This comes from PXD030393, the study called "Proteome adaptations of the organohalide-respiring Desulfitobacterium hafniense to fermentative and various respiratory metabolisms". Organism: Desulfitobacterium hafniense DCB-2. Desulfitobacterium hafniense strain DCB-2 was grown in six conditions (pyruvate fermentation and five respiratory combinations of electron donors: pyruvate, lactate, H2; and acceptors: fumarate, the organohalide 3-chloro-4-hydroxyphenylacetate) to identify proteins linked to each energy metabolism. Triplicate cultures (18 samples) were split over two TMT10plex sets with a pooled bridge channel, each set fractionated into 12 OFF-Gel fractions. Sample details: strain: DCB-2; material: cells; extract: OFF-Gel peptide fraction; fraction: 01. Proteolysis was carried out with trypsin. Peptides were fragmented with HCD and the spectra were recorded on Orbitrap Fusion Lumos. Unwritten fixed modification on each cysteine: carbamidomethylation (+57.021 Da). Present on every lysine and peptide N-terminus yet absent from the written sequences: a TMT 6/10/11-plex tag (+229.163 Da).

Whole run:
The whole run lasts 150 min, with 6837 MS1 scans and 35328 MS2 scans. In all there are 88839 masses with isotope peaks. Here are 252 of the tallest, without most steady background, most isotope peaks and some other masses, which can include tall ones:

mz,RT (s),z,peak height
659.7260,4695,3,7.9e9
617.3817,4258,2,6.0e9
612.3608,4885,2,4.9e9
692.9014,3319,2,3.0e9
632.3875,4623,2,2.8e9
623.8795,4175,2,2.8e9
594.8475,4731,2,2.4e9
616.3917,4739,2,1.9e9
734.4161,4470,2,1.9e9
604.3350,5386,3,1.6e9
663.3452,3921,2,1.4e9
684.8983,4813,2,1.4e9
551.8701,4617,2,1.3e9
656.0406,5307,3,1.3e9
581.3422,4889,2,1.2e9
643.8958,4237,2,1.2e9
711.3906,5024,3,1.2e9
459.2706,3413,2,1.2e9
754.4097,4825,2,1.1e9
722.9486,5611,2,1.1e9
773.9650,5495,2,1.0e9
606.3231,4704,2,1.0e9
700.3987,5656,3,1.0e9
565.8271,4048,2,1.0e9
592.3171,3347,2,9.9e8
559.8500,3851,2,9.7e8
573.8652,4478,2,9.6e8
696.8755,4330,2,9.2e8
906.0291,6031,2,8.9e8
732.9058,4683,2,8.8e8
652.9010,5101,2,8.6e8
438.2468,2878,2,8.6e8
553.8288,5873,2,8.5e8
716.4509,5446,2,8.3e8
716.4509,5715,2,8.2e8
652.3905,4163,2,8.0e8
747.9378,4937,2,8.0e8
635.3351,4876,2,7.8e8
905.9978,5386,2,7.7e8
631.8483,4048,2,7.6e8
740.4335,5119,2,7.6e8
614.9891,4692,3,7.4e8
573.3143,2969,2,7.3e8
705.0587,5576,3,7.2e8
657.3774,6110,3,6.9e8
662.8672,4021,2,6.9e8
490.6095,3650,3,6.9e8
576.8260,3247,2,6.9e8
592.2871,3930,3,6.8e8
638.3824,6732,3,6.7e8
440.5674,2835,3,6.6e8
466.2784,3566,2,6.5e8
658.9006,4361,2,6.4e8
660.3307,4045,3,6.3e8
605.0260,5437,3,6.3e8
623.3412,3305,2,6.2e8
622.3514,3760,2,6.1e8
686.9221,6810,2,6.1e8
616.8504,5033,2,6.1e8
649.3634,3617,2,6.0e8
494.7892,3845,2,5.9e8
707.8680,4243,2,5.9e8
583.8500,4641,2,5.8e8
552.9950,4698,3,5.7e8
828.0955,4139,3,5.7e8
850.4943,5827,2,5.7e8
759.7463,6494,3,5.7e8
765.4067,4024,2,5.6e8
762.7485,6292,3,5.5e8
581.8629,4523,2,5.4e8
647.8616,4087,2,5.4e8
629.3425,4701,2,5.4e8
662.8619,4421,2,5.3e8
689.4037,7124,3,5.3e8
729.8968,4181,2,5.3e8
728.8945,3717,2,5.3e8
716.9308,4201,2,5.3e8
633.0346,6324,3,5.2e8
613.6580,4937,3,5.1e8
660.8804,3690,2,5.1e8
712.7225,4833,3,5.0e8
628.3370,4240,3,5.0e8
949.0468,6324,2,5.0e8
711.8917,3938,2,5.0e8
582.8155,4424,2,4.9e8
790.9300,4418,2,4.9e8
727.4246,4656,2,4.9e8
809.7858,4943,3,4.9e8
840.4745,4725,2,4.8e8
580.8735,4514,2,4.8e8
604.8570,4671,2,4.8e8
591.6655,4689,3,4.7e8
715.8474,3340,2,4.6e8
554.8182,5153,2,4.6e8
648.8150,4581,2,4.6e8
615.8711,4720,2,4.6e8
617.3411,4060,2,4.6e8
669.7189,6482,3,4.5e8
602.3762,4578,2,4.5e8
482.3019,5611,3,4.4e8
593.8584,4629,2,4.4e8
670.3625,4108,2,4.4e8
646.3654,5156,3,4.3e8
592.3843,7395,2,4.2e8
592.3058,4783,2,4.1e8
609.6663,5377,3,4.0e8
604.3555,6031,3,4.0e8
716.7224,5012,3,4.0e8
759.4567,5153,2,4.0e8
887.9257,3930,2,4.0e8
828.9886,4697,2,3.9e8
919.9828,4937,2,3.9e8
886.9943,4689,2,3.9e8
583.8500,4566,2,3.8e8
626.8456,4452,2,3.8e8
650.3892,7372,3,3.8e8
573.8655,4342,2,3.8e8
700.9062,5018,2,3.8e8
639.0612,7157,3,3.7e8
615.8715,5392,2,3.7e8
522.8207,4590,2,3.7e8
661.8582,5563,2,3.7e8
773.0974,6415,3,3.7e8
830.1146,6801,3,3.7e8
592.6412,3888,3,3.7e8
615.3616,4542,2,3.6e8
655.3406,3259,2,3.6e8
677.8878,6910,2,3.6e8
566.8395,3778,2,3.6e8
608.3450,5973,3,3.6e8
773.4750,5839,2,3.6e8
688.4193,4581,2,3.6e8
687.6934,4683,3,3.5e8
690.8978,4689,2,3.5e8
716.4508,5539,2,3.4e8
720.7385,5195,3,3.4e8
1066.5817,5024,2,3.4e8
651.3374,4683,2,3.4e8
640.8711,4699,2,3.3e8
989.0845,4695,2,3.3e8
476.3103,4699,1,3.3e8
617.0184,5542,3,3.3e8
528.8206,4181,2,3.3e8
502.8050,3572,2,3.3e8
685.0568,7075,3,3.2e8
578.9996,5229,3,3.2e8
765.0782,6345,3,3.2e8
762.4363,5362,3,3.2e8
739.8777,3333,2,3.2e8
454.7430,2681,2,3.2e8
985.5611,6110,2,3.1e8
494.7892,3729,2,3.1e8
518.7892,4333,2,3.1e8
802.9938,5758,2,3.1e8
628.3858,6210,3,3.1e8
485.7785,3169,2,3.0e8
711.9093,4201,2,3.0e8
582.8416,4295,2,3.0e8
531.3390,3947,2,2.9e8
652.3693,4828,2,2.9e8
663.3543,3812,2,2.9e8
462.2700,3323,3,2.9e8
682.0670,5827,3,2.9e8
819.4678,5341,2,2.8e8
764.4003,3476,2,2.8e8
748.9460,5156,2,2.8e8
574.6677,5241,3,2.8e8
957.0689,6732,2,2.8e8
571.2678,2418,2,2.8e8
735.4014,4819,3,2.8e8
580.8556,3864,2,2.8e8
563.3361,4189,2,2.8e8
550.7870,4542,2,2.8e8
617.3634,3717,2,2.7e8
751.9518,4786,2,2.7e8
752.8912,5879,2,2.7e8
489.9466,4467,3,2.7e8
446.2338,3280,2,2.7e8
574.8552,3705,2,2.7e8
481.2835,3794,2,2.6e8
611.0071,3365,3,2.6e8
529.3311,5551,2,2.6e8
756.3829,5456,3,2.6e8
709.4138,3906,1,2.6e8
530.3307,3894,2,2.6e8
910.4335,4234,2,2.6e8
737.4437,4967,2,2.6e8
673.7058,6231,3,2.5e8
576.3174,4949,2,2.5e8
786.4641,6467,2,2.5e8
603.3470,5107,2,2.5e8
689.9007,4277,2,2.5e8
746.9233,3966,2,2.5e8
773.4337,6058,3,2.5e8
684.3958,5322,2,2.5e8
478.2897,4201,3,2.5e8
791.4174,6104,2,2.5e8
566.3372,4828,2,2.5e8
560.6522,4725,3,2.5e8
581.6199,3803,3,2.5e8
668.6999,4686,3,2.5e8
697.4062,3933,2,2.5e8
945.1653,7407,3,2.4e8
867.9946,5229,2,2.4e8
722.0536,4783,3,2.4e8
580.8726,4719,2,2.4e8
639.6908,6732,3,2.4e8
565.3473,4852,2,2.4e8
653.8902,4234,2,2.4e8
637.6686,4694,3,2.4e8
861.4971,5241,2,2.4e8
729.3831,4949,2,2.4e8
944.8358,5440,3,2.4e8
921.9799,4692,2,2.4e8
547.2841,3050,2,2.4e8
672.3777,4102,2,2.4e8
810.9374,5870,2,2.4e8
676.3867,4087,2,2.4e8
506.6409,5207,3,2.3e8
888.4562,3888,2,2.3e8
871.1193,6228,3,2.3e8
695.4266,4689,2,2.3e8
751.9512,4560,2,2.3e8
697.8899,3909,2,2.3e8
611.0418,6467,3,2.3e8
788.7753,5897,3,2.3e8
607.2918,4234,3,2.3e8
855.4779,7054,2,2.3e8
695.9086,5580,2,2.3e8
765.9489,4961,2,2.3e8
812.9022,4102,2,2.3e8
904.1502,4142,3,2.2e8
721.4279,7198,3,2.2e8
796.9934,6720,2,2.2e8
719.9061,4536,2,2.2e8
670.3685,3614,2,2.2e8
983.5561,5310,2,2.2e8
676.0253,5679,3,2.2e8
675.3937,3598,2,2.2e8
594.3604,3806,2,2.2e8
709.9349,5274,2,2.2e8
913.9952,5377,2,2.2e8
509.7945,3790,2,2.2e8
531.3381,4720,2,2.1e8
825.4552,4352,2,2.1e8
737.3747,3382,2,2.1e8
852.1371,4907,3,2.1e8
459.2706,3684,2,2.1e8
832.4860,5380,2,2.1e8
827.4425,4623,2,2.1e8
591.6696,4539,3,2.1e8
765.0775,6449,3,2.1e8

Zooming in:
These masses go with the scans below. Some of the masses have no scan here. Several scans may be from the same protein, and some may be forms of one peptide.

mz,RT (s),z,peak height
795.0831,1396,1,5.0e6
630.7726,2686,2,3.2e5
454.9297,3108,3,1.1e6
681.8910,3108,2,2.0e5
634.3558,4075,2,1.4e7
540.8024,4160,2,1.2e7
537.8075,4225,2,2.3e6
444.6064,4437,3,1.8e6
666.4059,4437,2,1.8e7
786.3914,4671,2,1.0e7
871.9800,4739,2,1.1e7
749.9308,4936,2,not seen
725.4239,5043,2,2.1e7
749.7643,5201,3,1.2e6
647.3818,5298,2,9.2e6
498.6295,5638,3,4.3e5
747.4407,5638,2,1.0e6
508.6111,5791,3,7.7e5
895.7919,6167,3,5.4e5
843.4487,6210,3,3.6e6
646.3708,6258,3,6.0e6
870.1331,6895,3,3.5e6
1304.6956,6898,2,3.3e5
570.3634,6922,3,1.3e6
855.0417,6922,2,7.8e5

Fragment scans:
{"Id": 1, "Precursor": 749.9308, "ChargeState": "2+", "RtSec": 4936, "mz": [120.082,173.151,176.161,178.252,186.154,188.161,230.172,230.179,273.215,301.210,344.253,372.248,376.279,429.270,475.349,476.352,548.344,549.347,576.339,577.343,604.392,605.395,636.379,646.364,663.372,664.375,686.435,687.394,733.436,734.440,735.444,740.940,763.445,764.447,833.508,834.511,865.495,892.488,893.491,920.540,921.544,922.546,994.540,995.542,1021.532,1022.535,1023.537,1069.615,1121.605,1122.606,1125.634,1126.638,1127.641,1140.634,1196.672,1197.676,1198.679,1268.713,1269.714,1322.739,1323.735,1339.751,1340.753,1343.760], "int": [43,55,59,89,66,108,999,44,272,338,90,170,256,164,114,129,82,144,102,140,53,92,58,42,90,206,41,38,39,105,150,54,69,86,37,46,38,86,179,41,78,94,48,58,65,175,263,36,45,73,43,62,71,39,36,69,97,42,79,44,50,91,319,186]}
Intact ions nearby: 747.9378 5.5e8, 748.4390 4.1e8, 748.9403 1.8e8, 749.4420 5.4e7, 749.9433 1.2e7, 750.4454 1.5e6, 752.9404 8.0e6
Putative peptide: EAAVSIPGAGEIR (75%) or M(ox)TRNFVEK (5%)
The fragments do not clearly separate these candidates.
Source protein: Hydrogenase, Fe-only (Dhaf_4621, B8FXM1), if the peptide is right
Fragment ions, assuming the first: 230.172 = intact tag | 687.394 = b5 | 1069.615 = y11 | 1122.606 = y12-H2O | 1140.634 = y12

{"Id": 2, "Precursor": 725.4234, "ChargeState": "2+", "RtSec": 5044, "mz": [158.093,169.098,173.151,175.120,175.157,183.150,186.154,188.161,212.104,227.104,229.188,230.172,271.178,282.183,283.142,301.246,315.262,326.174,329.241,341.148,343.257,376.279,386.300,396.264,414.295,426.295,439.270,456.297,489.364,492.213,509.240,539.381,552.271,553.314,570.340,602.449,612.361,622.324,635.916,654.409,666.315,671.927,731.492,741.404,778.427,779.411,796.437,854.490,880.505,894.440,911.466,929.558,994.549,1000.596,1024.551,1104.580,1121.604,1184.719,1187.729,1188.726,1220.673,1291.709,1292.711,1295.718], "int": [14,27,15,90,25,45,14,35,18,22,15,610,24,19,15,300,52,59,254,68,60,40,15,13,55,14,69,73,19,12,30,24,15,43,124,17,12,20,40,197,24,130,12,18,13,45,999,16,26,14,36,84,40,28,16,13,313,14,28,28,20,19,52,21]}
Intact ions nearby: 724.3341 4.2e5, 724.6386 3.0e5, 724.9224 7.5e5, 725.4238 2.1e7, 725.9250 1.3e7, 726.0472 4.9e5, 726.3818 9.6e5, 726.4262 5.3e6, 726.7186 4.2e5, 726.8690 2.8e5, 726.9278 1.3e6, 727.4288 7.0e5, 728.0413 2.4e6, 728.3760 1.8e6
Putative peptide: VPIDPENPALR (99%)
Source protein: Hydrogenase, Fe-only (Dhaf_4621, B8FXM1)
Fragment ions: 158.093 = y1-NH3 | 169.098 = internal-PA | 175.120 = y1 | 212.104 = internal-NP | 227.104 = internal-PE | 230.172 = intact tag | 271.178 = y2-NH3 | 282.183 = internal-PAL | 283.142 = internal-NPA | 301.246 = a1 | 326.174 = internal-PID | 329.241 = b1 | 341.148 = internal-PEN | 426.295 = b2 | 439.270 = y4-NH3 | 456.297 = y4 | 509.240 = internal-PENPA | 539.381 = b3 | 552.271 = internal-PIDPE | 553.314 = y5-NH3 | 570.340 = y5 | 622.324 = internal-PENPAL | 654.409 = b4 | 666.315 = internal-PIDPEN | 778.427 = y7-H2O | 779.411 = y7-NH3 | 796.437 = y7 | 880.505 = b6 | 894.440 = y8-NH3 | 911.466 = y8 | 994.549 = b7 | 1024.551 = y9 | 1104.580 = y10-NH3 | 1121.604 = y10

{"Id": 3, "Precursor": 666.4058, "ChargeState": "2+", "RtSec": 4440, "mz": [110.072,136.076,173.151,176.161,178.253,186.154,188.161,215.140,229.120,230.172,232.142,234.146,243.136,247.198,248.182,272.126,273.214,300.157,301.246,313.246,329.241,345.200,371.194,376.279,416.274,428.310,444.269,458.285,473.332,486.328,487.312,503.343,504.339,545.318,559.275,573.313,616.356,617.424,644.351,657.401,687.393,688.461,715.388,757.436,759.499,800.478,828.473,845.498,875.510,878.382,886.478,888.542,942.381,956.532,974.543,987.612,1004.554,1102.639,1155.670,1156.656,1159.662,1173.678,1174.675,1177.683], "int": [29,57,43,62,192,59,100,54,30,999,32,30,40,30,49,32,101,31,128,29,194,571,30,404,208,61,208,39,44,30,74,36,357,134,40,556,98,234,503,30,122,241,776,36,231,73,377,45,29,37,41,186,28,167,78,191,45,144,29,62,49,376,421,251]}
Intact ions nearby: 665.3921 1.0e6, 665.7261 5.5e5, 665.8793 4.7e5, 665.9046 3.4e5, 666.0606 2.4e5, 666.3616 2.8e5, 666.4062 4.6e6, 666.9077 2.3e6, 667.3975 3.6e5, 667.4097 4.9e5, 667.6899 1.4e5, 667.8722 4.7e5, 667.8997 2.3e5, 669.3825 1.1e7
Putative peptide: DVEAAIQK (99%)
Source protein: Gamma-glutamyl phosphate reductase (proA, B8FUB6)
Fragment ions: 229.120 = internal-VE | 230.172 = intact tag | 272.126 = internal-EAA | 300.157 = internal-VEA | 345.200 = b1 | 371.194 = internal-VEAA | 376.279 = y1 | 416.274 = a2 | 444.269 = b2 | 486.328 = y2-H2O | 487.312 = y2-NH3 | 504.339 = y2 | 545.318 = a3 | 573.313 = b3 | 616.356 = a4 | 617.424 = y3 | 644.351 = b4 | 657.401 = precursor-H2O 2+ | 687.393 = a5 | 688.461 = y4 | 715.388 = b5 | 759.499 = y5 | 800.478 = a6 | 828.473 = b6 | 888.542 = y6 | 956.532 = b7 | 987.612 = y7

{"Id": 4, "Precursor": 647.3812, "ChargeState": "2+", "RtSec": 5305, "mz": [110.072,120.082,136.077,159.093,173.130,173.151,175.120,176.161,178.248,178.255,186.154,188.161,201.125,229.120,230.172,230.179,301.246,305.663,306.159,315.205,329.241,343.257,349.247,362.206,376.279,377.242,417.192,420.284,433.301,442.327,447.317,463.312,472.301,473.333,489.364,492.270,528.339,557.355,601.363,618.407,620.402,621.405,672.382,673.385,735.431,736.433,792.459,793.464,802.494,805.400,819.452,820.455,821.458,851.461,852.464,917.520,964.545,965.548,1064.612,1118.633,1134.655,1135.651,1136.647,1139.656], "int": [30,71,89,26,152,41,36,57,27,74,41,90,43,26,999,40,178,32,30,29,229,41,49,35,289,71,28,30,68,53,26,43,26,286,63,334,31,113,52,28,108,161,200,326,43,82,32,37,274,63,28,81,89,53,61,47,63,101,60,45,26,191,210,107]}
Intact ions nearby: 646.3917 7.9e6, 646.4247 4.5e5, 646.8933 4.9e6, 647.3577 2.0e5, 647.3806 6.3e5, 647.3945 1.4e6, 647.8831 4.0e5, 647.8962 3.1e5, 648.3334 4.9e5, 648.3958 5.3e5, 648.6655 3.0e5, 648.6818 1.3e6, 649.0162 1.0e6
Putative peptide: FDPSELK (99%)
Source protein: Uroporphyrinogen decarboxylase (URO-D) domain-containing protein (Dhaf_1897, B8FQP8)
Fragment ions: 120.082 = imm F | 230.172 = intact tag | 349.247 = a1 | 376.279 = y1 | 377.242 = b1 | 489.364 = y2 | 492.270 = b2 | 618.407 = y3 | 802.494 = y5 | 805.400 = b5 | 917.520 = y6

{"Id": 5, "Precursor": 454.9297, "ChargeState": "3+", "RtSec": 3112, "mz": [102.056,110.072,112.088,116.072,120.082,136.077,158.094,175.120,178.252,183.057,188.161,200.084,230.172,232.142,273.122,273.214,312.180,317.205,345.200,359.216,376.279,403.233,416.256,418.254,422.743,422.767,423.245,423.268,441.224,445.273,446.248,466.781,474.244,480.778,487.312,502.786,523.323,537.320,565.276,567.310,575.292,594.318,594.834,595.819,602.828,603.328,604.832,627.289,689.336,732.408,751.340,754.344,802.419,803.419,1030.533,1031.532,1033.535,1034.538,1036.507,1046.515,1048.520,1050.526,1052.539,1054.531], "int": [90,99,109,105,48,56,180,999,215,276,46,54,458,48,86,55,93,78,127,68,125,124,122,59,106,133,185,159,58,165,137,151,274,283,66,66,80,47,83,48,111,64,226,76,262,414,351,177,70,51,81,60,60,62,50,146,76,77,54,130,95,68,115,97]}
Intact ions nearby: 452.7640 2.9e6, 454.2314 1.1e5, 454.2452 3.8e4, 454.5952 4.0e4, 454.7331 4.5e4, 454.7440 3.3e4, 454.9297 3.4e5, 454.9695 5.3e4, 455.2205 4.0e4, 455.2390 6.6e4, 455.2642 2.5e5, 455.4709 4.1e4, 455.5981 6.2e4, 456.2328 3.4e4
Putative peptide: EDKELDR (99%)
Source protein: DUF1015 domain-containing protein (Dhaf_4577, B8FWT0)
Fragment ions: 102.056 = imm E | 112.088 = imm R-NH3 | 158.094 = y1-NH3 | 175.120 = y1 | 230.172 = intact tag | 273.122 = y2-NH3 | 359.216 = b1 | 403.233 = y3 | 416.256 = b3 2+ | 445.273 = y5 2+ | 446.248 = a2 | 474.244 = b2 | 480.778 = b4 2+ | 502.786 = y6 2+ | 537.320 = b5 2+ | 594.834 = b6 2+

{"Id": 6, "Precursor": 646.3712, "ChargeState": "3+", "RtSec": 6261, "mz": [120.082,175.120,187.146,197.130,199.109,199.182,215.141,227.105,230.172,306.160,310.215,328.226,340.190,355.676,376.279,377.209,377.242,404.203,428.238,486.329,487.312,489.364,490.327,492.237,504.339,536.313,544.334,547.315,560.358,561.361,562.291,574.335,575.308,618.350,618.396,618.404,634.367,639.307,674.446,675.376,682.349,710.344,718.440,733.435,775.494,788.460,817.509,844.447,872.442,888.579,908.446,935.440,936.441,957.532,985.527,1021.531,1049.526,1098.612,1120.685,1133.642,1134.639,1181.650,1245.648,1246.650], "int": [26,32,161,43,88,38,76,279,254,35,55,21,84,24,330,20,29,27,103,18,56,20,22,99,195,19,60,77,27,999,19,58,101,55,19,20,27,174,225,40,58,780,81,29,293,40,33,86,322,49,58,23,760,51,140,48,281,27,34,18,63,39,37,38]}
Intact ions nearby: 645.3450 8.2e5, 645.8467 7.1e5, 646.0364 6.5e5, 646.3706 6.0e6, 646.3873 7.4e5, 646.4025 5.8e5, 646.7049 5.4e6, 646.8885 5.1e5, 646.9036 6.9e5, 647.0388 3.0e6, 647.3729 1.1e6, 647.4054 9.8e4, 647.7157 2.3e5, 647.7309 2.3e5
Putative peptide: M(ox)DFAPELITIGQK (99%)
Source protein: Gamma-glutamyl phosphate reductase (proA, B8FUB6)
Fragment ions: 120.082 = imm F | 187.146 = internal-IT-CO | 197.130 = internal-IT-H2O | 199.109 = internal-PE-CO | 215.141 = internal-IT | 227.105 = internal-PE | 230.172 = intact tag | 310.215 = internal-LIT-H2O | 328.226 = internal-LIT | 340.190 = internal-PEL | 376.279 = y1 | 377.209 = b1 | 428.238 = b2-CH4SO | 486.329 = y2-H2O | 487.312 = y2-NH3 | 492.237 = b2 | 504.339 = y2 | 544.334 = y3-NH3 | 561.361 = y3 | 575.308 = b3-CH4SO | 639.307 = b3 | 674.446 = y4 | 682.349 = a4 | 710.344 = b4 | 775.494 = y5 | 872.442 = b6-CH4SO | 888.579 = y6 | 908.446 = a6 | 936.441 = b6 | 985.527 = b7-CH4SO | 1021.531 = a7 | 1049.526 = b7 | 1098.612 = b8-CH4SO | 1245.648 = b9-H2O | 1246.650 = b9-H2O isotope

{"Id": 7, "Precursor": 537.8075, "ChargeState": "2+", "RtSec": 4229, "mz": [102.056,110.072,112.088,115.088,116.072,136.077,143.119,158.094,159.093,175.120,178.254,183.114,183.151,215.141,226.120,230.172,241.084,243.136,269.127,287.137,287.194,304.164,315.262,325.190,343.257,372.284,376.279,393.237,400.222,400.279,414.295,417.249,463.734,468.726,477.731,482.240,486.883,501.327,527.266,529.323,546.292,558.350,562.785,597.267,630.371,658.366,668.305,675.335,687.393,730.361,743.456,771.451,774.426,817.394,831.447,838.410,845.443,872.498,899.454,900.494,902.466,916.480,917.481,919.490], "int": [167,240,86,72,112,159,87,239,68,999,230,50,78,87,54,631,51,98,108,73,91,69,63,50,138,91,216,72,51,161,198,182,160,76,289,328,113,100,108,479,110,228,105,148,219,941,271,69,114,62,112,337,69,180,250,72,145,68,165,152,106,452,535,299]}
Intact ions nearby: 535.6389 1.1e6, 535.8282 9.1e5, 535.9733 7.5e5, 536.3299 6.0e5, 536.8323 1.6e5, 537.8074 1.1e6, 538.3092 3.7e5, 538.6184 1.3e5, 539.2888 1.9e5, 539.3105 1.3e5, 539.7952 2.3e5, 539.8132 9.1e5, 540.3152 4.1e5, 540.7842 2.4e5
Putative peptide: GLQ(deam)ELER (99%)
Source protein: DUF1015 domain-containing protein (Dhaf_4577, B8FWT0)
Fragment ions: 102.056 = imm E | 112.088 = imm R-NH3 | 158.094 = y1-NH3 | 175.120 = y1 | 230.172 = intact tag | 287.137 = y2-NH3 | 287.194 = b1 | 304.164 = y2 | 372.284 = a2 | 400.222 = y3-NH3 | 400.279 = b2 | 417.249 = y3 | 501.327 = a3 | 529.323 = b3 | 546.292 = y4 | 630.371 = a4 | 658.366 = b4 | 675.335 = y5 | 743.456 = a5 | 771.451 = b5 | 872.498 = a6 | 900.494 = b6

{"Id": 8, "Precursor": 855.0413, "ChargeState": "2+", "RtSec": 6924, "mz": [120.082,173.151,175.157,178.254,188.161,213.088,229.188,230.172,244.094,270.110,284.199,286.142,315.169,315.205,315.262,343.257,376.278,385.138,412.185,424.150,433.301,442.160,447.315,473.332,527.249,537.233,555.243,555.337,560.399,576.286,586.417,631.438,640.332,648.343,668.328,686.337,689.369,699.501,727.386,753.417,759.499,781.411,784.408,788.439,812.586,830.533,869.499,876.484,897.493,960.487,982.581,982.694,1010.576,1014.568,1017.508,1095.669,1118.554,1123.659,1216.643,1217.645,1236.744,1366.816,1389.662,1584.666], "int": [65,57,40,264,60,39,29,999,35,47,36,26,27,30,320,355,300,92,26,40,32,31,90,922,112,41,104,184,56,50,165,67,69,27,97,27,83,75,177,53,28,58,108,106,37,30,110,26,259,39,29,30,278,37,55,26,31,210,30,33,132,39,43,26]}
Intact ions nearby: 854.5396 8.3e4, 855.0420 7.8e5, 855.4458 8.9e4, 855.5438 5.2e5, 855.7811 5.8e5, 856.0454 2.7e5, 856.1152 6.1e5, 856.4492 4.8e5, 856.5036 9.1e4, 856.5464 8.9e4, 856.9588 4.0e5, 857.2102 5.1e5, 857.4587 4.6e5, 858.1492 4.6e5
Putative peptide: LPDGDGLLLLPK (65%) or LPDGDGLILLPK (35%)
The sequence fits with Ile and with Leu.
Source protein: Stage 0 sporulation protein A homolog (Dhaf_4674, B8FXS0)
Fragment ions, assuming the first: 213.088 = internal-PD | 230.172 = intact tag | 270.110 = internal-PDG | 284.199 = internal-GLL | 286.142 = internal-DGL | 315.262 = a1 | 343.257 = b1 | 376.278 = y1 | 385.138 = internal-PDGD | 442.160 = internal-PDGDG | 473.332 = y2 | 555.243 = internal-PDGDGL | 555.337 = b3 | 586.417 = y3 | 699.501 = y4 | 727.386 = b5 | 784.408 = b6 | 812.586 = y5 | 869.499 = a7 | 897.493 = b7 | 982.581 = a8 | 982.694 = y7 | 1010.576 = b8 | 1095.669 = a9 | 1123.659 = b9 | 1236.744 = b10 | 1366.816 = y11

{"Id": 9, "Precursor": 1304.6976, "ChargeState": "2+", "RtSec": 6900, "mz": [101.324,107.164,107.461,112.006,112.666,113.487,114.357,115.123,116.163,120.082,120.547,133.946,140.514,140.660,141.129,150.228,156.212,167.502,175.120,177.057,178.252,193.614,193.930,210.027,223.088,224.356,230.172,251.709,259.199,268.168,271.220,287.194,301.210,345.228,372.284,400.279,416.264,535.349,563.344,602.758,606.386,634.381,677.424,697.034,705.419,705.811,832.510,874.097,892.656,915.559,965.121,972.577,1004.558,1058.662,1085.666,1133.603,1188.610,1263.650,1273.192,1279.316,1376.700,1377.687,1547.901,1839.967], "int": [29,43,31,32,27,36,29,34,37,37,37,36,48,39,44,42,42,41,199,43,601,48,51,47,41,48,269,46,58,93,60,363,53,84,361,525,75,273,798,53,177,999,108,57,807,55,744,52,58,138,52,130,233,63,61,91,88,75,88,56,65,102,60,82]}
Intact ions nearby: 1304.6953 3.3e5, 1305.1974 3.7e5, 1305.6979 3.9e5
Putative peptide: GLYAAPLGIM(ox)NEEGDGIFVAGIR (99%)
Source protein: isochorismate synthase (Dhaf_0469, B8FTY7)
Fragment ions: 120.082 = imm F | 175.120 = y1 | 230.172 = intact tag | 259.199 = a1 | 268.168 = internal-PLG | 287.194 = b1 | 345.228 = y3 | 372.284 = a2 | 400.279 = b2 | 416.264 = y4 | 535.349 = a3 | 563.344 = b3 | 606.386 = a4 | 634.381 = b4 | 677.424 = a5 | 705.419 = b5 | 832.510 = y8 | 915.559 = b7 | 972.577 = b8 | 1004.558 = y10 | 1085.666 = b9 | 1133.603 = y11 | 1376.700 = y13 | 1839.967 = y18-CH4SO

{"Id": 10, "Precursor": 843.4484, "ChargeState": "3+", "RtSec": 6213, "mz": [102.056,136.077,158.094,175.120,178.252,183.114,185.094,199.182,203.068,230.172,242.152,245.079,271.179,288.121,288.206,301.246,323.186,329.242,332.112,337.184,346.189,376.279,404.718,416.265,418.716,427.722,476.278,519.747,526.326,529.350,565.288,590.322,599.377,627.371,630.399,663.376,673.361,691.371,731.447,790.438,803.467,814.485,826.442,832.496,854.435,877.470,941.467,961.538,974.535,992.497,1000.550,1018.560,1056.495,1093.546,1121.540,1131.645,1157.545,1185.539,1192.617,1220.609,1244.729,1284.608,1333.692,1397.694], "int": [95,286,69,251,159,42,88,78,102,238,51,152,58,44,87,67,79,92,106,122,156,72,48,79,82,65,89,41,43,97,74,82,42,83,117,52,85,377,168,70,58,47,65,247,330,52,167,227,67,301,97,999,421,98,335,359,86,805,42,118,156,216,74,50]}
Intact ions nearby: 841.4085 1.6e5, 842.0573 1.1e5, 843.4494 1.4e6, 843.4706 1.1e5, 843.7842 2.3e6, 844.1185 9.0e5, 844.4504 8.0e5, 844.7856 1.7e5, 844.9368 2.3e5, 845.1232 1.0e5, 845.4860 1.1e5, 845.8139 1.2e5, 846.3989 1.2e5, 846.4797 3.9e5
Putative peptide: VM(ox)NTYSDEVLIGETTTLQLR (99%)
Source protein: isochorismate synthase (Dhaf_0469, B8FTY7)
Fragment ions: 102.056 = imm E | 136.077 = imm Y | 158.094 = y1-NH3 | 175.120 = y1 | 203.068 = internal-SD | 230.172 = intact tag | 242.152 = internal-LQ | 245.079 = internal-DE | 271.179 = y2-NH3 | 288.121 = internal-GET | 288.206 = y2 | 301.246 = a1 | 329.242 = b1 | 332.112 = internal-SDE | 416.265 = y3 | 476.278 = b2 | 526.326 = b3-CH4SO | 529.350 = y4 | 590.322 = b3 | 627.371 = b4-CH4SO | 630.399 = y5 | 663.376 = a4 | 673.361 = b4-H2O | 691.371 = b4 | 731.447 = y6 | 790.438 = b5-CH4SO | 814.485 = y7-H2O | 826.442 = a5 | 832.496 = y7 | 854.435 = b5 | 877.470 = b6-CH4SO | 941.467 = b6 | 961.538 = y8 | 992.497 = b7-CH4SO | 1000.550 = y9-H2O | 1018.560 = y9 | 1056.495 = b7 | 1121.540 = b8-CH4SO | 1131.645 = y10 | 1157.545 = a8 | 1185.539 = b8 | 1220.609 = b9-CH4SO | 1244.729 = y11 | 1284.608 = b9 | 1333.692 = b10-CH4SO | 1397.694 = b10

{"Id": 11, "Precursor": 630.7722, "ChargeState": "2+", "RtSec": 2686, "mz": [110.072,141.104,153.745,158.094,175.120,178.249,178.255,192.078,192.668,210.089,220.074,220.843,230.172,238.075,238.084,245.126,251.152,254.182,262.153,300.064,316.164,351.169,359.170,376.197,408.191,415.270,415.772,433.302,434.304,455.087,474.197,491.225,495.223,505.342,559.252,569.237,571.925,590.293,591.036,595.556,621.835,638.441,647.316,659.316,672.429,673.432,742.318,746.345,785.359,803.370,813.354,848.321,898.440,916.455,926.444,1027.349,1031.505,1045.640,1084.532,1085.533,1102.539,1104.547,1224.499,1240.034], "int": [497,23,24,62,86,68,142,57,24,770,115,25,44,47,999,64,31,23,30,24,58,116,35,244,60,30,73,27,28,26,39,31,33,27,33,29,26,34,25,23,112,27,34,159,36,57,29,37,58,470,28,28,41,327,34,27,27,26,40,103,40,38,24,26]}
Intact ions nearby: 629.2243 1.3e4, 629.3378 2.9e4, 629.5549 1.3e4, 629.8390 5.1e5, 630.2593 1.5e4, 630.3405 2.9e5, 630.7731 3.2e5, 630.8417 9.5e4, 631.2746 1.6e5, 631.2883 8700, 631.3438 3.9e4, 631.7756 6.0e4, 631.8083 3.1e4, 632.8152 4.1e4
Putative peptide: none found

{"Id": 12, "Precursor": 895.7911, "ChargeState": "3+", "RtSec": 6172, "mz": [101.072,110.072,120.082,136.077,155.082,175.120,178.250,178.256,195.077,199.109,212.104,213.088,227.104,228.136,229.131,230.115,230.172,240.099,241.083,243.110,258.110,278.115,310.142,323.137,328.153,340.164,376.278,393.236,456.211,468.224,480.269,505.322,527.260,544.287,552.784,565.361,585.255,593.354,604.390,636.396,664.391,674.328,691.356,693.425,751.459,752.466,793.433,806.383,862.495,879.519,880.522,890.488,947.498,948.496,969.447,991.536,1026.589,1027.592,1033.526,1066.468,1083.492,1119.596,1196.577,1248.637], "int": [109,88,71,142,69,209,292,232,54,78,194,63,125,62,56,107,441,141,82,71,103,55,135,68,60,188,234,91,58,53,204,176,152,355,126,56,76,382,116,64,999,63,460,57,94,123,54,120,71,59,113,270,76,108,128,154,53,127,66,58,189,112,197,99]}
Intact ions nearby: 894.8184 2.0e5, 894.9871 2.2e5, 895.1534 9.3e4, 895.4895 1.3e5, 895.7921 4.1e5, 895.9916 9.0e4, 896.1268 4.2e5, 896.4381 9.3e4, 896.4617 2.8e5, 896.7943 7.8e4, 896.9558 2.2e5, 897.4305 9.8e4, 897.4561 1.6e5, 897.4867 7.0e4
Putative peptide: YSLAPETQEQLLNYDFPGNTR (99%)
Source protein: Stage 0 sporulation protein A homolog (Dhaf_4674, B8FXS0)
Fragment ions: 101.072 = imm Q | 120.082 = imm F | 136.077 = imm Y | 155.082 = internal-PG | 175.120 = y1 | 199.109 = internal-PE-CO | 212.104 = internal-TQ-H2O | 227.104 = internal-PE | 228.136 = internal-LN | 230.115 = internal-TQ | 230.172 = intact tag | 240.099 = internal-QE-H2O | 258.110 = internal-QE | 278.115 = internal-NY | 310.142 = internal-PET-H2O | 328.153 = internal-PET | 393.236 = b1 | 456.211 = internal-PETQ | 480.269 = b2 | 527.260 = y5-NH3 | 544.287 = y5 | 565.361 = a3 | 585.255 = internal-PETQE | 593.354 = b3 | 636.396 = a4 | 664.391 = b4 | 674.328 = y6-NH3 | 691.356 = y6 | 806.383 = y7 | 862.495 = a6 | 890.488 = b6 | 969.447 = y8 | 991.536 = b7 | 1066.468 = y9-NH3 | 1083.492 = y9 | 1119.596 = b8 | 1196.577 = y10 | 1248.637 = b9

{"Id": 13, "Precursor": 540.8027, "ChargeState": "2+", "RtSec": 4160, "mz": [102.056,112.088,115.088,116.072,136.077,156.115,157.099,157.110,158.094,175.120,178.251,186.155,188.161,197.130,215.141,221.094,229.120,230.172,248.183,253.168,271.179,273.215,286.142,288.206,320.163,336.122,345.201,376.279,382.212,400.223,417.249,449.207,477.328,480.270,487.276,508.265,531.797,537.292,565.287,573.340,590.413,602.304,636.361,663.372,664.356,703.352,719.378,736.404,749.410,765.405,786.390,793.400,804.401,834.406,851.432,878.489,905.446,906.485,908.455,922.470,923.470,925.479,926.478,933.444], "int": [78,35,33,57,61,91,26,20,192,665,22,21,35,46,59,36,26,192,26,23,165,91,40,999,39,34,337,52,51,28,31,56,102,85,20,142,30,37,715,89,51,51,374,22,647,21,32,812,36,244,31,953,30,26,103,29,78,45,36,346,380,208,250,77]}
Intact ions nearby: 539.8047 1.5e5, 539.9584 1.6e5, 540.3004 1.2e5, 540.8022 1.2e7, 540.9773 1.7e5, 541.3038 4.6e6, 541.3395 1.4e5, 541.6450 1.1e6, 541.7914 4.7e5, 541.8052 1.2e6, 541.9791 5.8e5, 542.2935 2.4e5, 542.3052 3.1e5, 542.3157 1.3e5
Putative peptide: DYGVEIR (99%)
Source protein: Gamma-glutamyl phosphate reductase (proA, B8FUB6)
Fragment ions: 102.056 = imm E | 112.088 = imm R-NH3 | 136.077 = imm Y | 157.099 = internal-GV | 157.110 = y1-H2O | 158.094 = y1-NH3 | 175.120 = y1 | 221.094 = internal-YG | 229.120 = internal-VE | 230.172 = intact tag | 271.179 = y2-NH3 | 286.142 = internal-GVE | 288.206 = y2 | 320.163 = internal-YGV | 345.201 = b1 | 400.223 = y3-NH3 | 417.249 = y3 | 449.207 = internal-YGVE | 480.270 = a2 | 508.265 = b2 | 531.797 = precursor-H2O 2+ | 537.292 = a3 | 565.287 = b3 | 573.340 = y5 | 636.361 = a4 | 664.356 = b4 | 719.378 = y6-NH3 | 736.404 = y6 | 765.405 = a5 | 793.400 = b5 | 878.489 = a6 | 906.485 = b6

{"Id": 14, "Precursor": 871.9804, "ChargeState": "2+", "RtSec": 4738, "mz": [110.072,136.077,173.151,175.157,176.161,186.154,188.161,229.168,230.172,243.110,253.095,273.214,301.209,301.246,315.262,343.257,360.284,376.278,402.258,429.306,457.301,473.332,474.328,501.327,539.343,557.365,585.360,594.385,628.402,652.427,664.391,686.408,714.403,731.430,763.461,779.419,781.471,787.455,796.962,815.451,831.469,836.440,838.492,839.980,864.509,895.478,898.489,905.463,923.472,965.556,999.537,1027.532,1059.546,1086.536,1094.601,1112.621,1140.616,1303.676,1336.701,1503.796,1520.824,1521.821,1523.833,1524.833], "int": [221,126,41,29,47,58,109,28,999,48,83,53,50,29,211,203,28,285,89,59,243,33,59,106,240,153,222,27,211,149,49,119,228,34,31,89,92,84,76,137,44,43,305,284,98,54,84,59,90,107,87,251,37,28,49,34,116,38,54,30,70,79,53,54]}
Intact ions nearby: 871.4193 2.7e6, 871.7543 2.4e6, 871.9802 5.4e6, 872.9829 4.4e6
Putative peptide: LNQETM(ox)ELYK (99%)
Source protein: 60 kDa inner membrane insertion protein (Dhaf_4959, B8G0L5)
Fragment ions: 136.077 = imm Y | 230.172 = intact tag | 315.262 = a1 | 343.257 = b1 | 376.278 = y1 | 429.306 = a2 | 457.301 = b2 | 539.343 = y2 | 557.365 = a3 | 585.360 = b3 | 652.427 = y3 | 686.408 = a4 | 714.403 = b4 | 763.461 = y4-H2O | 781.471 = y4 | 787.455 = a5 | 815.451 = b5 | 839.980 = precursor-CH4SO 2+ | 864.509 = y5-CH4SO | 898.489 = b6-CH4SO | 965.556 = y6-CH4SO | 1027.532 = b7-CH4SO | 1094.601 = y7-CH4SO | 1140.616 = b8-CH4SO | 1303.676 = b9-CH4SO | 1336.701 = y9-CH4SO

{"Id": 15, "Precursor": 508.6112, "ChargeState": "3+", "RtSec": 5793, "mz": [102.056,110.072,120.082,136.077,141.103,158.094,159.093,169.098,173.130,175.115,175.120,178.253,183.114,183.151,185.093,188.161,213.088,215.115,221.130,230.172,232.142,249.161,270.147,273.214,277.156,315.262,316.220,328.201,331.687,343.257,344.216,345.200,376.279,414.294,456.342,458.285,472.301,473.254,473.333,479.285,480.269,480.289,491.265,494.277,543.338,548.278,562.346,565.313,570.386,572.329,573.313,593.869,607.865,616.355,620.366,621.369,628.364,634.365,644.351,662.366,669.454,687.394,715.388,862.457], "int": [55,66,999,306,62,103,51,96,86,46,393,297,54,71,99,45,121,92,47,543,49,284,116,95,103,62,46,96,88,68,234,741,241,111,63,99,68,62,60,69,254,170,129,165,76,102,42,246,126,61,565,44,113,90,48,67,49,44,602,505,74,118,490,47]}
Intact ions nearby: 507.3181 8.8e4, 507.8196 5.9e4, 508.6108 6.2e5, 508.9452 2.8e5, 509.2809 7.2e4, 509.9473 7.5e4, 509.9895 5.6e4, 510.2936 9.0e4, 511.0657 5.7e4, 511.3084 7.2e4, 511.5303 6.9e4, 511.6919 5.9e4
Putative peptide: DIDAAFPATFAR (99%)
Source protein: chorismate mutase (Dhaf_3395, B8FPI1)
Fragment ions: 120.082 = imm F | 141.103 = internal-PA-CO | 158.094 = y1-NH3 | 169.098 = internal-PA | 175.120 = y1 | 230.172 = intact tag | 270.147 = internal-PAT | 331.687 = y6 2+ | 345.200 = b1 | 458.285 = b2 | 494.277 = y4 | 565.313 = y5 | 573.313 = b3 | 616.355 = a4 | 644.351 = b4 | 662.366 = y6 | 687.394 = a5 | 715.388 = b5 | 862.457 = b6

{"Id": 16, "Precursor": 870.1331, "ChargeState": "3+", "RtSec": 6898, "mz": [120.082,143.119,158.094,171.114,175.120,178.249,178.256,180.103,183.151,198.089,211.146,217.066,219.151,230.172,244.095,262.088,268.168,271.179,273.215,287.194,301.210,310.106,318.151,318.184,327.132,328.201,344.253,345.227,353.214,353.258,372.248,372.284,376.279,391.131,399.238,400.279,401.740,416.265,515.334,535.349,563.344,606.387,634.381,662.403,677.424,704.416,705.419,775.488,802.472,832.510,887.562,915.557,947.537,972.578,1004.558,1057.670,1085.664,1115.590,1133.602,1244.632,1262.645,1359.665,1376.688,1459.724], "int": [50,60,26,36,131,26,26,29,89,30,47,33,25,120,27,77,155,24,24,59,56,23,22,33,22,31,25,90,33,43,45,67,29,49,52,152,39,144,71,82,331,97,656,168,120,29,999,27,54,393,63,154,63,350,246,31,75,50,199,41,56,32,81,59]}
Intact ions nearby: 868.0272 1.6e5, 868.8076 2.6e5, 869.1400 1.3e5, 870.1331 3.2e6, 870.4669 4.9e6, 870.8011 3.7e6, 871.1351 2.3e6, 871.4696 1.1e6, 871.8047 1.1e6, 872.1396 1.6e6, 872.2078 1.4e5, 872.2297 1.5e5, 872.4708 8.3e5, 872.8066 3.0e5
The same neutral mass as scan 9, in a different charge state and at about the same time. The peaks in common include scan 9's b9, y1, y3, y4, y8, y10, y11 and y13.
Putative peptide: GLYAAPLGIM(ox)NEEGDGIFVAGIR (99%)
Source protein: isochorismate synthase (Dhaf_0469, B8FTY7)
Fragment ions: 120.082 = imm F | 143.119 = internal-LG-CO | 158.094 = y1-NH3 | 171.114 = internal-LG | 175.120 = y1 | 183.151 = internal-PL-CO | 211.146 = internal-PL | 230.172 = intact tag | 244.095 = internal-NE | 262.088 = internal-M(ox)N | 268.168 = internal-PLG | 271.179 = y2-NH3 | 287.194 = b1 | 318.151 = internal-GIM(ox) | 318.184 = internal-GIF | 328.201 = y3-NH3 | 345.227 = y3 | 372.284 = a2 | 391.131 = internal-M(ox)NE | 399.238 = y4-NH3 | 400.279 = b2 | 416.265 = y4 | 515.334 = y5 | 535.349 = a3 | 563.344 = b3 | 606.387 = a4 | 634.381 = b4 | 662.403 = y6 | 677.424 = a5 | 705.419 = b5 | 775.488 = y7 | 802.472 = b6 | 832.510 = y8 | 887.562 = a7 | 915.557 = b7 | 947.537 = y9 | 972.578 = b8 | 1004.558 = y10 | 1057.670 = a9 | 1085.664 = b9 | 1115.590 = y11-H2O | 1133.602 = y11 | 1244.632 = y12-H2O | 1262.645 = y12 | 1359.665 = y13-NH3 | 1376.688 = y13 | 1459.724 = y14-CH4SO

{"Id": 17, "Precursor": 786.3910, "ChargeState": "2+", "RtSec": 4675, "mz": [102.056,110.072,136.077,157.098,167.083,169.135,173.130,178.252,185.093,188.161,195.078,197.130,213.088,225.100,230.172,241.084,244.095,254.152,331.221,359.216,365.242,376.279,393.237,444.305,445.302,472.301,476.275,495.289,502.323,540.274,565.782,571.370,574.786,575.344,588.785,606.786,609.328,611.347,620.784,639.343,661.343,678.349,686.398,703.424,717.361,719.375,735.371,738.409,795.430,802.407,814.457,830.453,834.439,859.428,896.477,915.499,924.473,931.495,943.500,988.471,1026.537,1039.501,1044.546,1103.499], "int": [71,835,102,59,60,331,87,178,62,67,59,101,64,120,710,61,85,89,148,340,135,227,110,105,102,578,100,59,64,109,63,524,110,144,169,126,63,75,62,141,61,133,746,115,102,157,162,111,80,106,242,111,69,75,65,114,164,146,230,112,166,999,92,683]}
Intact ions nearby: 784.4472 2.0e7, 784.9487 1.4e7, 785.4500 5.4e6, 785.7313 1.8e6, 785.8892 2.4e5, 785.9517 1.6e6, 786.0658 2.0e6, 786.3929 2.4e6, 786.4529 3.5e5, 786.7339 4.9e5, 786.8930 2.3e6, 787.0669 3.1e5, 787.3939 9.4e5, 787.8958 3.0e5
Putative peptide: YM(ox)VYGEDHIVT (85%)
Source protein: Gamma-glutamyl phosphate reductase (proA, B8FUB6)
Fragment ions: 102.056 = y1-H2O | 110.072 = imm H | 136.077 = imm Y | 230.172 = intact tag | 365.242 = a1 | 393.237 = b1 | 476.275 = b2-CH4SO | 540.274 = b2 | 575.344 = b3-CH4SO | 611.347 = a3 | 620.784 = b8 2+ | 639.343 = b3 | 738.409 = b4-CH4SO | 795.430 = b5-CH4SO | 802.407 = b4 | 859.428 = b5 | 924.473 = b6-CH4SO | 988.471 = b6 | 1039.501 = b7-CH4SO | 1103.499 = b7

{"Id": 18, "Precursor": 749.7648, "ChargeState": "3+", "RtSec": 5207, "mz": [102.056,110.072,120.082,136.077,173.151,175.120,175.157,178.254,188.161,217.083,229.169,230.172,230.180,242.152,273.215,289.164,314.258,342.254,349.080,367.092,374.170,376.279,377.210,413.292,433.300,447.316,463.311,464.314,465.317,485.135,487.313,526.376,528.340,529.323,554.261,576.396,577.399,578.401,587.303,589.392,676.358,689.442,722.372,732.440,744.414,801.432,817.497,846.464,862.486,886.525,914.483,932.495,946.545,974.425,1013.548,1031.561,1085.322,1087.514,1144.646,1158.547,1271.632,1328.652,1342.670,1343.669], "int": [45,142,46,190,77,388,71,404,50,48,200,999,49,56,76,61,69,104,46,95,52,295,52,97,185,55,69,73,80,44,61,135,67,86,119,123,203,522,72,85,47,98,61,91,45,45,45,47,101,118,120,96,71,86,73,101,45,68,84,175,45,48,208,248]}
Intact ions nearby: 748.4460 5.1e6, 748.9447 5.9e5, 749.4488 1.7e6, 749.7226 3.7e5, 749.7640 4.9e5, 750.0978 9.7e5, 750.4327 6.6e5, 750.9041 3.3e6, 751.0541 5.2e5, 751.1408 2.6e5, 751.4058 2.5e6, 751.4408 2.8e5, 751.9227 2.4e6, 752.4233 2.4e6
Putative peptide: VAQTDTSVLIQGESGVGK (98%)
Source protein: Stage 0 sporulation protein A homolog (Dhaf_4674, B8FXS0)
Fragment ions: 102.056 = imm E | 230.172 = intact tag | 376.279 = y1 | 433.300 = y2 | 528.340 = b3 | 589.392 = y4 | 744.414 = b5 | 801.432 = y14-NH3 2+ | 862.486 = y7 | 914.483 = b7-H2O | 932.495 = b7 | 1013.548 = b8-H2O | 1031.561 = b8 | 1144.646 = b9

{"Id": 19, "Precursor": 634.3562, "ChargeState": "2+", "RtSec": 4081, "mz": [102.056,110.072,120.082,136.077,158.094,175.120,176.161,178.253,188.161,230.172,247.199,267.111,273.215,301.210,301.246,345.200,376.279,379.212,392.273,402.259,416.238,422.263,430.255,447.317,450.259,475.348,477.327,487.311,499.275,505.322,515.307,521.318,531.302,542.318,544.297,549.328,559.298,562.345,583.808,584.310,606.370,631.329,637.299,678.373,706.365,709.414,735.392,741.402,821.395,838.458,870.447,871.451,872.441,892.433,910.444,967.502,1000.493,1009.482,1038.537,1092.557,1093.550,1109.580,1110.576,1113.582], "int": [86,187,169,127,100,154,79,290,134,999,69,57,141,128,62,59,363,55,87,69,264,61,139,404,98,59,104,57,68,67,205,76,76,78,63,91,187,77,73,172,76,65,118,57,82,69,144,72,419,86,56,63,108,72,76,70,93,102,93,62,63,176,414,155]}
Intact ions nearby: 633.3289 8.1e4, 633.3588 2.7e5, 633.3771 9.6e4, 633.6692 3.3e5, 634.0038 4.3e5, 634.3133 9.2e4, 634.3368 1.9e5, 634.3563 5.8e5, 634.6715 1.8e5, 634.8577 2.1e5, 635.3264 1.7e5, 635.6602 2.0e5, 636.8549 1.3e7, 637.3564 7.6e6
Putative peptide: AEEFDAK (99%)
Source protein: Hydrogenase, Fe-only (Dhaf_4621, B8FXM1)
Fragment ions: 102.056 = imm E | 120.082 = imm F | 230.172 = intact tag | 273.215 = a1 | 301.210 = b1 | 376.279 = y1 | 402.259 = a2 | 430.255 = b2 | 447.317 = y2 | 531.302 = a3 | 559.298 = b3 | 562.345 = y3 | 678.373 = a4 | 706.365 = b4 | 709.414 = y4 | 821.395 = b5 | 838.458 = y5 | 892.433 = b6 | 967.502 = y6

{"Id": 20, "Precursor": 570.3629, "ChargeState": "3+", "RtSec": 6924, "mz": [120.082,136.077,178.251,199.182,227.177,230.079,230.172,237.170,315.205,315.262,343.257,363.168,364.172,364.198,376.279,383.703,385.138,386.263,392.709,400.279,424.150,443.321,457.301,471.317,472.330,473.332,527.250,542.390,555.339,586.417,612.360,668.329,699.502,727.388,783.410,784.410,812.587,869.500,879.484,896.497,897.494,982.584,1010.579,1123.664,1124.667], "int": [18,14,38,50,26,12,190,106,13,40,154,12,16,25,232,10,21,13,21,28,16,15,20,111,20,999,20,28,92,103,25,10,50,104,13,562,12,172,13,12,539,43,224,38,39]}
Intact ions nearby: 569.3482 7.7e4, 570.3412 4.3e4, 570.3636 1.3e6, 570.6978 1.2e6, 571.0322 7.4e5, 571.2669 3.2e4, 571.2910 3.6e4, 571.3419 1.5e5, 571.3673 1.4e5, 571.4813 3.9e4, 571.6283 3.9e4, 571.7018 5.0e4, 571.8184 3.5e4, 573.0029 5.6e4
Putative peptide: LPDGDGLLLLPK (65%) or LPDGDGLILLPK (35%)
The sequence fits with Ile and with Leu.
Source protein: Stage 0 sporulation protein A homolog (Dhaf_4674, B8FXS0)
Fragment ions, assuming the first: 199.182 = internal-LL-CO | 227.177 = internal-LL | 230.079 = internal-GDG | 230.172 = intact tag | 237.170 = y2 2+ | 315.262 = a1 | 343.257 = b1 | 376.279 = y1 | 385.138 = internal-PDGD | 473.332 = y2 | 555.339 = b3 | 586.417 = y3 | 612.360 = b4 | 699.502 = y4 | 727.388 = b5 | 784.410 = b6 | 812.587 = y5 | 869.500 = a7 | 879.484 = b7-H2O | 897.494 = b7 | 982.584 = a8 | 1010.579 = b8 | 1123.664 = b9 | 1124.667 = b9 isotope

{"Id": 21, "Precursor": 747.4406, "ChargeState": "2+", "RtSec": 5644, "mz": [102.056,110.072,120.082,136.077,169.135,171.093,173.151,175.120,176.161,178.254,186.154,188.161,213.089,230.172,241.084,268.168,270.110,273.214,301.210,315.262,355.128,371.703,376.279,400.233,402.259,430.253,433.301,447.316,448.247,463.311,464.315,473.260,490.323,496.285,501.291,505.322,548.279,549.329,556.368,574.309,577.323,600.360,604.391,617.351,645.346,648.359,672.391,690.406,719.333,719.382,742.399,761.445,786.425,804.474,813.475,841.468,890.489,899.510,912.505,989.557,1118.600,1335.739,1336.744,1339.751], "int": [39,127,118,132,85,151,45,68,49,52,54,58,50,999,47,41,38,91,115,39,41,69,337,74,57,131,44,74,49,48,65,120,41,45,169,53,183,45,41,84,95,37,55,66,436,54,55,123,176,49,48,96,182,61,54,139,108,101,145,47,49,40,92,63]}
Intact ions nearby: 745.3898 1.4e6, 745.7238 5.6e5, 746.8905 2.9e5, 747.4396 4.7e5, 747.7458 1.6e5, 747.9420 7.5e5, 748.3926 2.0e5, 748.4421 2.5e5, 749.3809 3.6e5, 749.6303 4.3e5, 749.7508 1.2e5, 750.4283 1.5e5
Putative peptide: AEFLAEVEK (99%)
Source protein: DUF1015 domain-containing protein (Dhaf_4577, B8FWT0)
Fragment ions: 102.056 = imm E | 120.082 = imm F | 230.172 = intact tag | 273.214 = a1 | 301.210 = b1 | 376.279 = y1 | 402.259 = a2 | 430.253 = b2 | 505.322 = y2 | 549.329 = a3 | 577.323 = b3 | 604.391 = y3 | 672.391 = b4-H2O | 690.406 = b4 | 761.445 = b5 | 804.474 = y5 | 890.489 = b6 | 989.557 = b7 | 1118.600 = b8

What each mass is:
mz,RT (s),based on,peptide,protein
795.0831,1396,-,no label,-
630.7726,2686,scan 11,no label,-
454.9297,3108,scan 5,EDKELDR,DUF1015 domain-containing protein (B8FWT0)
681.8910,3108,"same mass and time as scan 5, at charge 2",EDKELDR,DUF1015 domain-containing protein (B8FWT0)
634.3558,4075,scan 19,AEEFDAK,"Hydrogenase, Fe-only (B8FXM1)"
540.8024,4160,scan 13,DYGVEIR,proA
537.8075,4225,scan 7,GLQ(deam)ELER,DUF1015 domain-containing protein (B8FWT0)
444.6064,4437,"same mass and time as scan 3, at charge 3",DVEAAIQK,proA
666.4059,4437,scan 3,DVEAAIQK,proA
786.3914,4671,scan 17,YM(ox)VYGEDHIVT,proA
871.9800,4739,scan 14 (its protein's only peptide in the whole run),LNQETM(ox)ELYK,60 kDa inner membrane insertion protein (B8G0L5) (rests on one peptide)
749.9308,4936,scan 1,EAAVSIPGAGEIR (uncertain),"Hydrogenase, Fe-only (B8FXM1), if the peptide is right"
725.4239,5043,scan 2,VPIDPENPALR,"Hydrogenase, Fe-only (B8FXM1)"
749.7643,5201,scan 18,VAQTDTSVLIQGESGVGK,Stage 0 sporulation protein A homolog (B8FXS0)
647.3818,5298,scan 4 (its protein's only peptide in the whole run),FDPSELK,Uroporphyrinogen decarboxylase (URO-D) domain-containing protein (B8FQP8) (rests on one peptide)
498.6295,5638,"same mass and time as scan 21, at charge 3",AEFLAEVEK,DUF1015 domain-containing protein (B8FWT0)
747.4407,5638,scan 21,AEFLAEVEK,DUF1015 domain-containing protein (B8FWT0)
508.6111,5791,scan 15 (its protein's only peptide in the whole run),DIDAAFPATFAR,chorismate mutase (B8FPI1) (rests on one peptide)
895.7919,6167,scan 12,YSLAPETQEQLLNYDFPGNTR,Stage 0 sporulation protein A homolog (B8FXS0)
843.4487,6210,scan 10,VM(ox)NTYSDEVLIGETTTLQLR,isochorismate synthase (B8FTY7)
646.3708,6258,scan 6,M(ox)DFAPELITIGQK,proA
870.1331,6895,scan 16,GLYAAPLGIM(ox)NEEGDGIFVAGIR,isochorismate synthase (B8FTY7)
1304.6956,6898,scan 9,GLYAAPLGIM(ox)NEEGDGIFVAGIR,isochorismate synthase (B8FTY7)
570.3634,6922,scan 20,LPDGDGLLLLPK (I or L uncertain),Stage 0 sporulation protein A homolog (B8FXS0)
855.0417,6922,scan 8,LPDGDGLLLLPK (I or L uncertain),Stage 0 sporulation protein A homolog (B8FXS0)

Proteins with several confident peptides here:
- Scans 2 and 19: 2 peptides of Hydrogenase, Fe-only (Dhaf_4621, B8FXM1). These scans cover residues 69-79 and 512-518 of its 527 residues. Scan 1 may belong here too.
- Scans 3, 6, 13 and 17: 4 peptides of Gamma-glutamyl phosphate reductase (proA, B8FUB6). These scans cover residues 1-13, 54-61, 283-289 and 407-417 of its 417 residues.
- Scans 5, 7 and 21: 3 peptides of DUF1015 domain-containing protein (Dhaf_4577, B8FWT0). These scans cover residues 127-133, 268-276 and 355-361 of its 411 residues.
- Scans 8, 12, 18 and 20: 3 peptides of Stage 0 sporulation protein A homolog (Dhaf_4674, B8FXS0). These scans cover residues 58-69, 162-179 and 343-363 of its 463 residues.
- Scans 9, 10 and 16: 2 peptides of isochorismate synthase (Dhaf_0469, B8FTY7). These scans cover residues 251-270 and 323-345 of its 386 residues.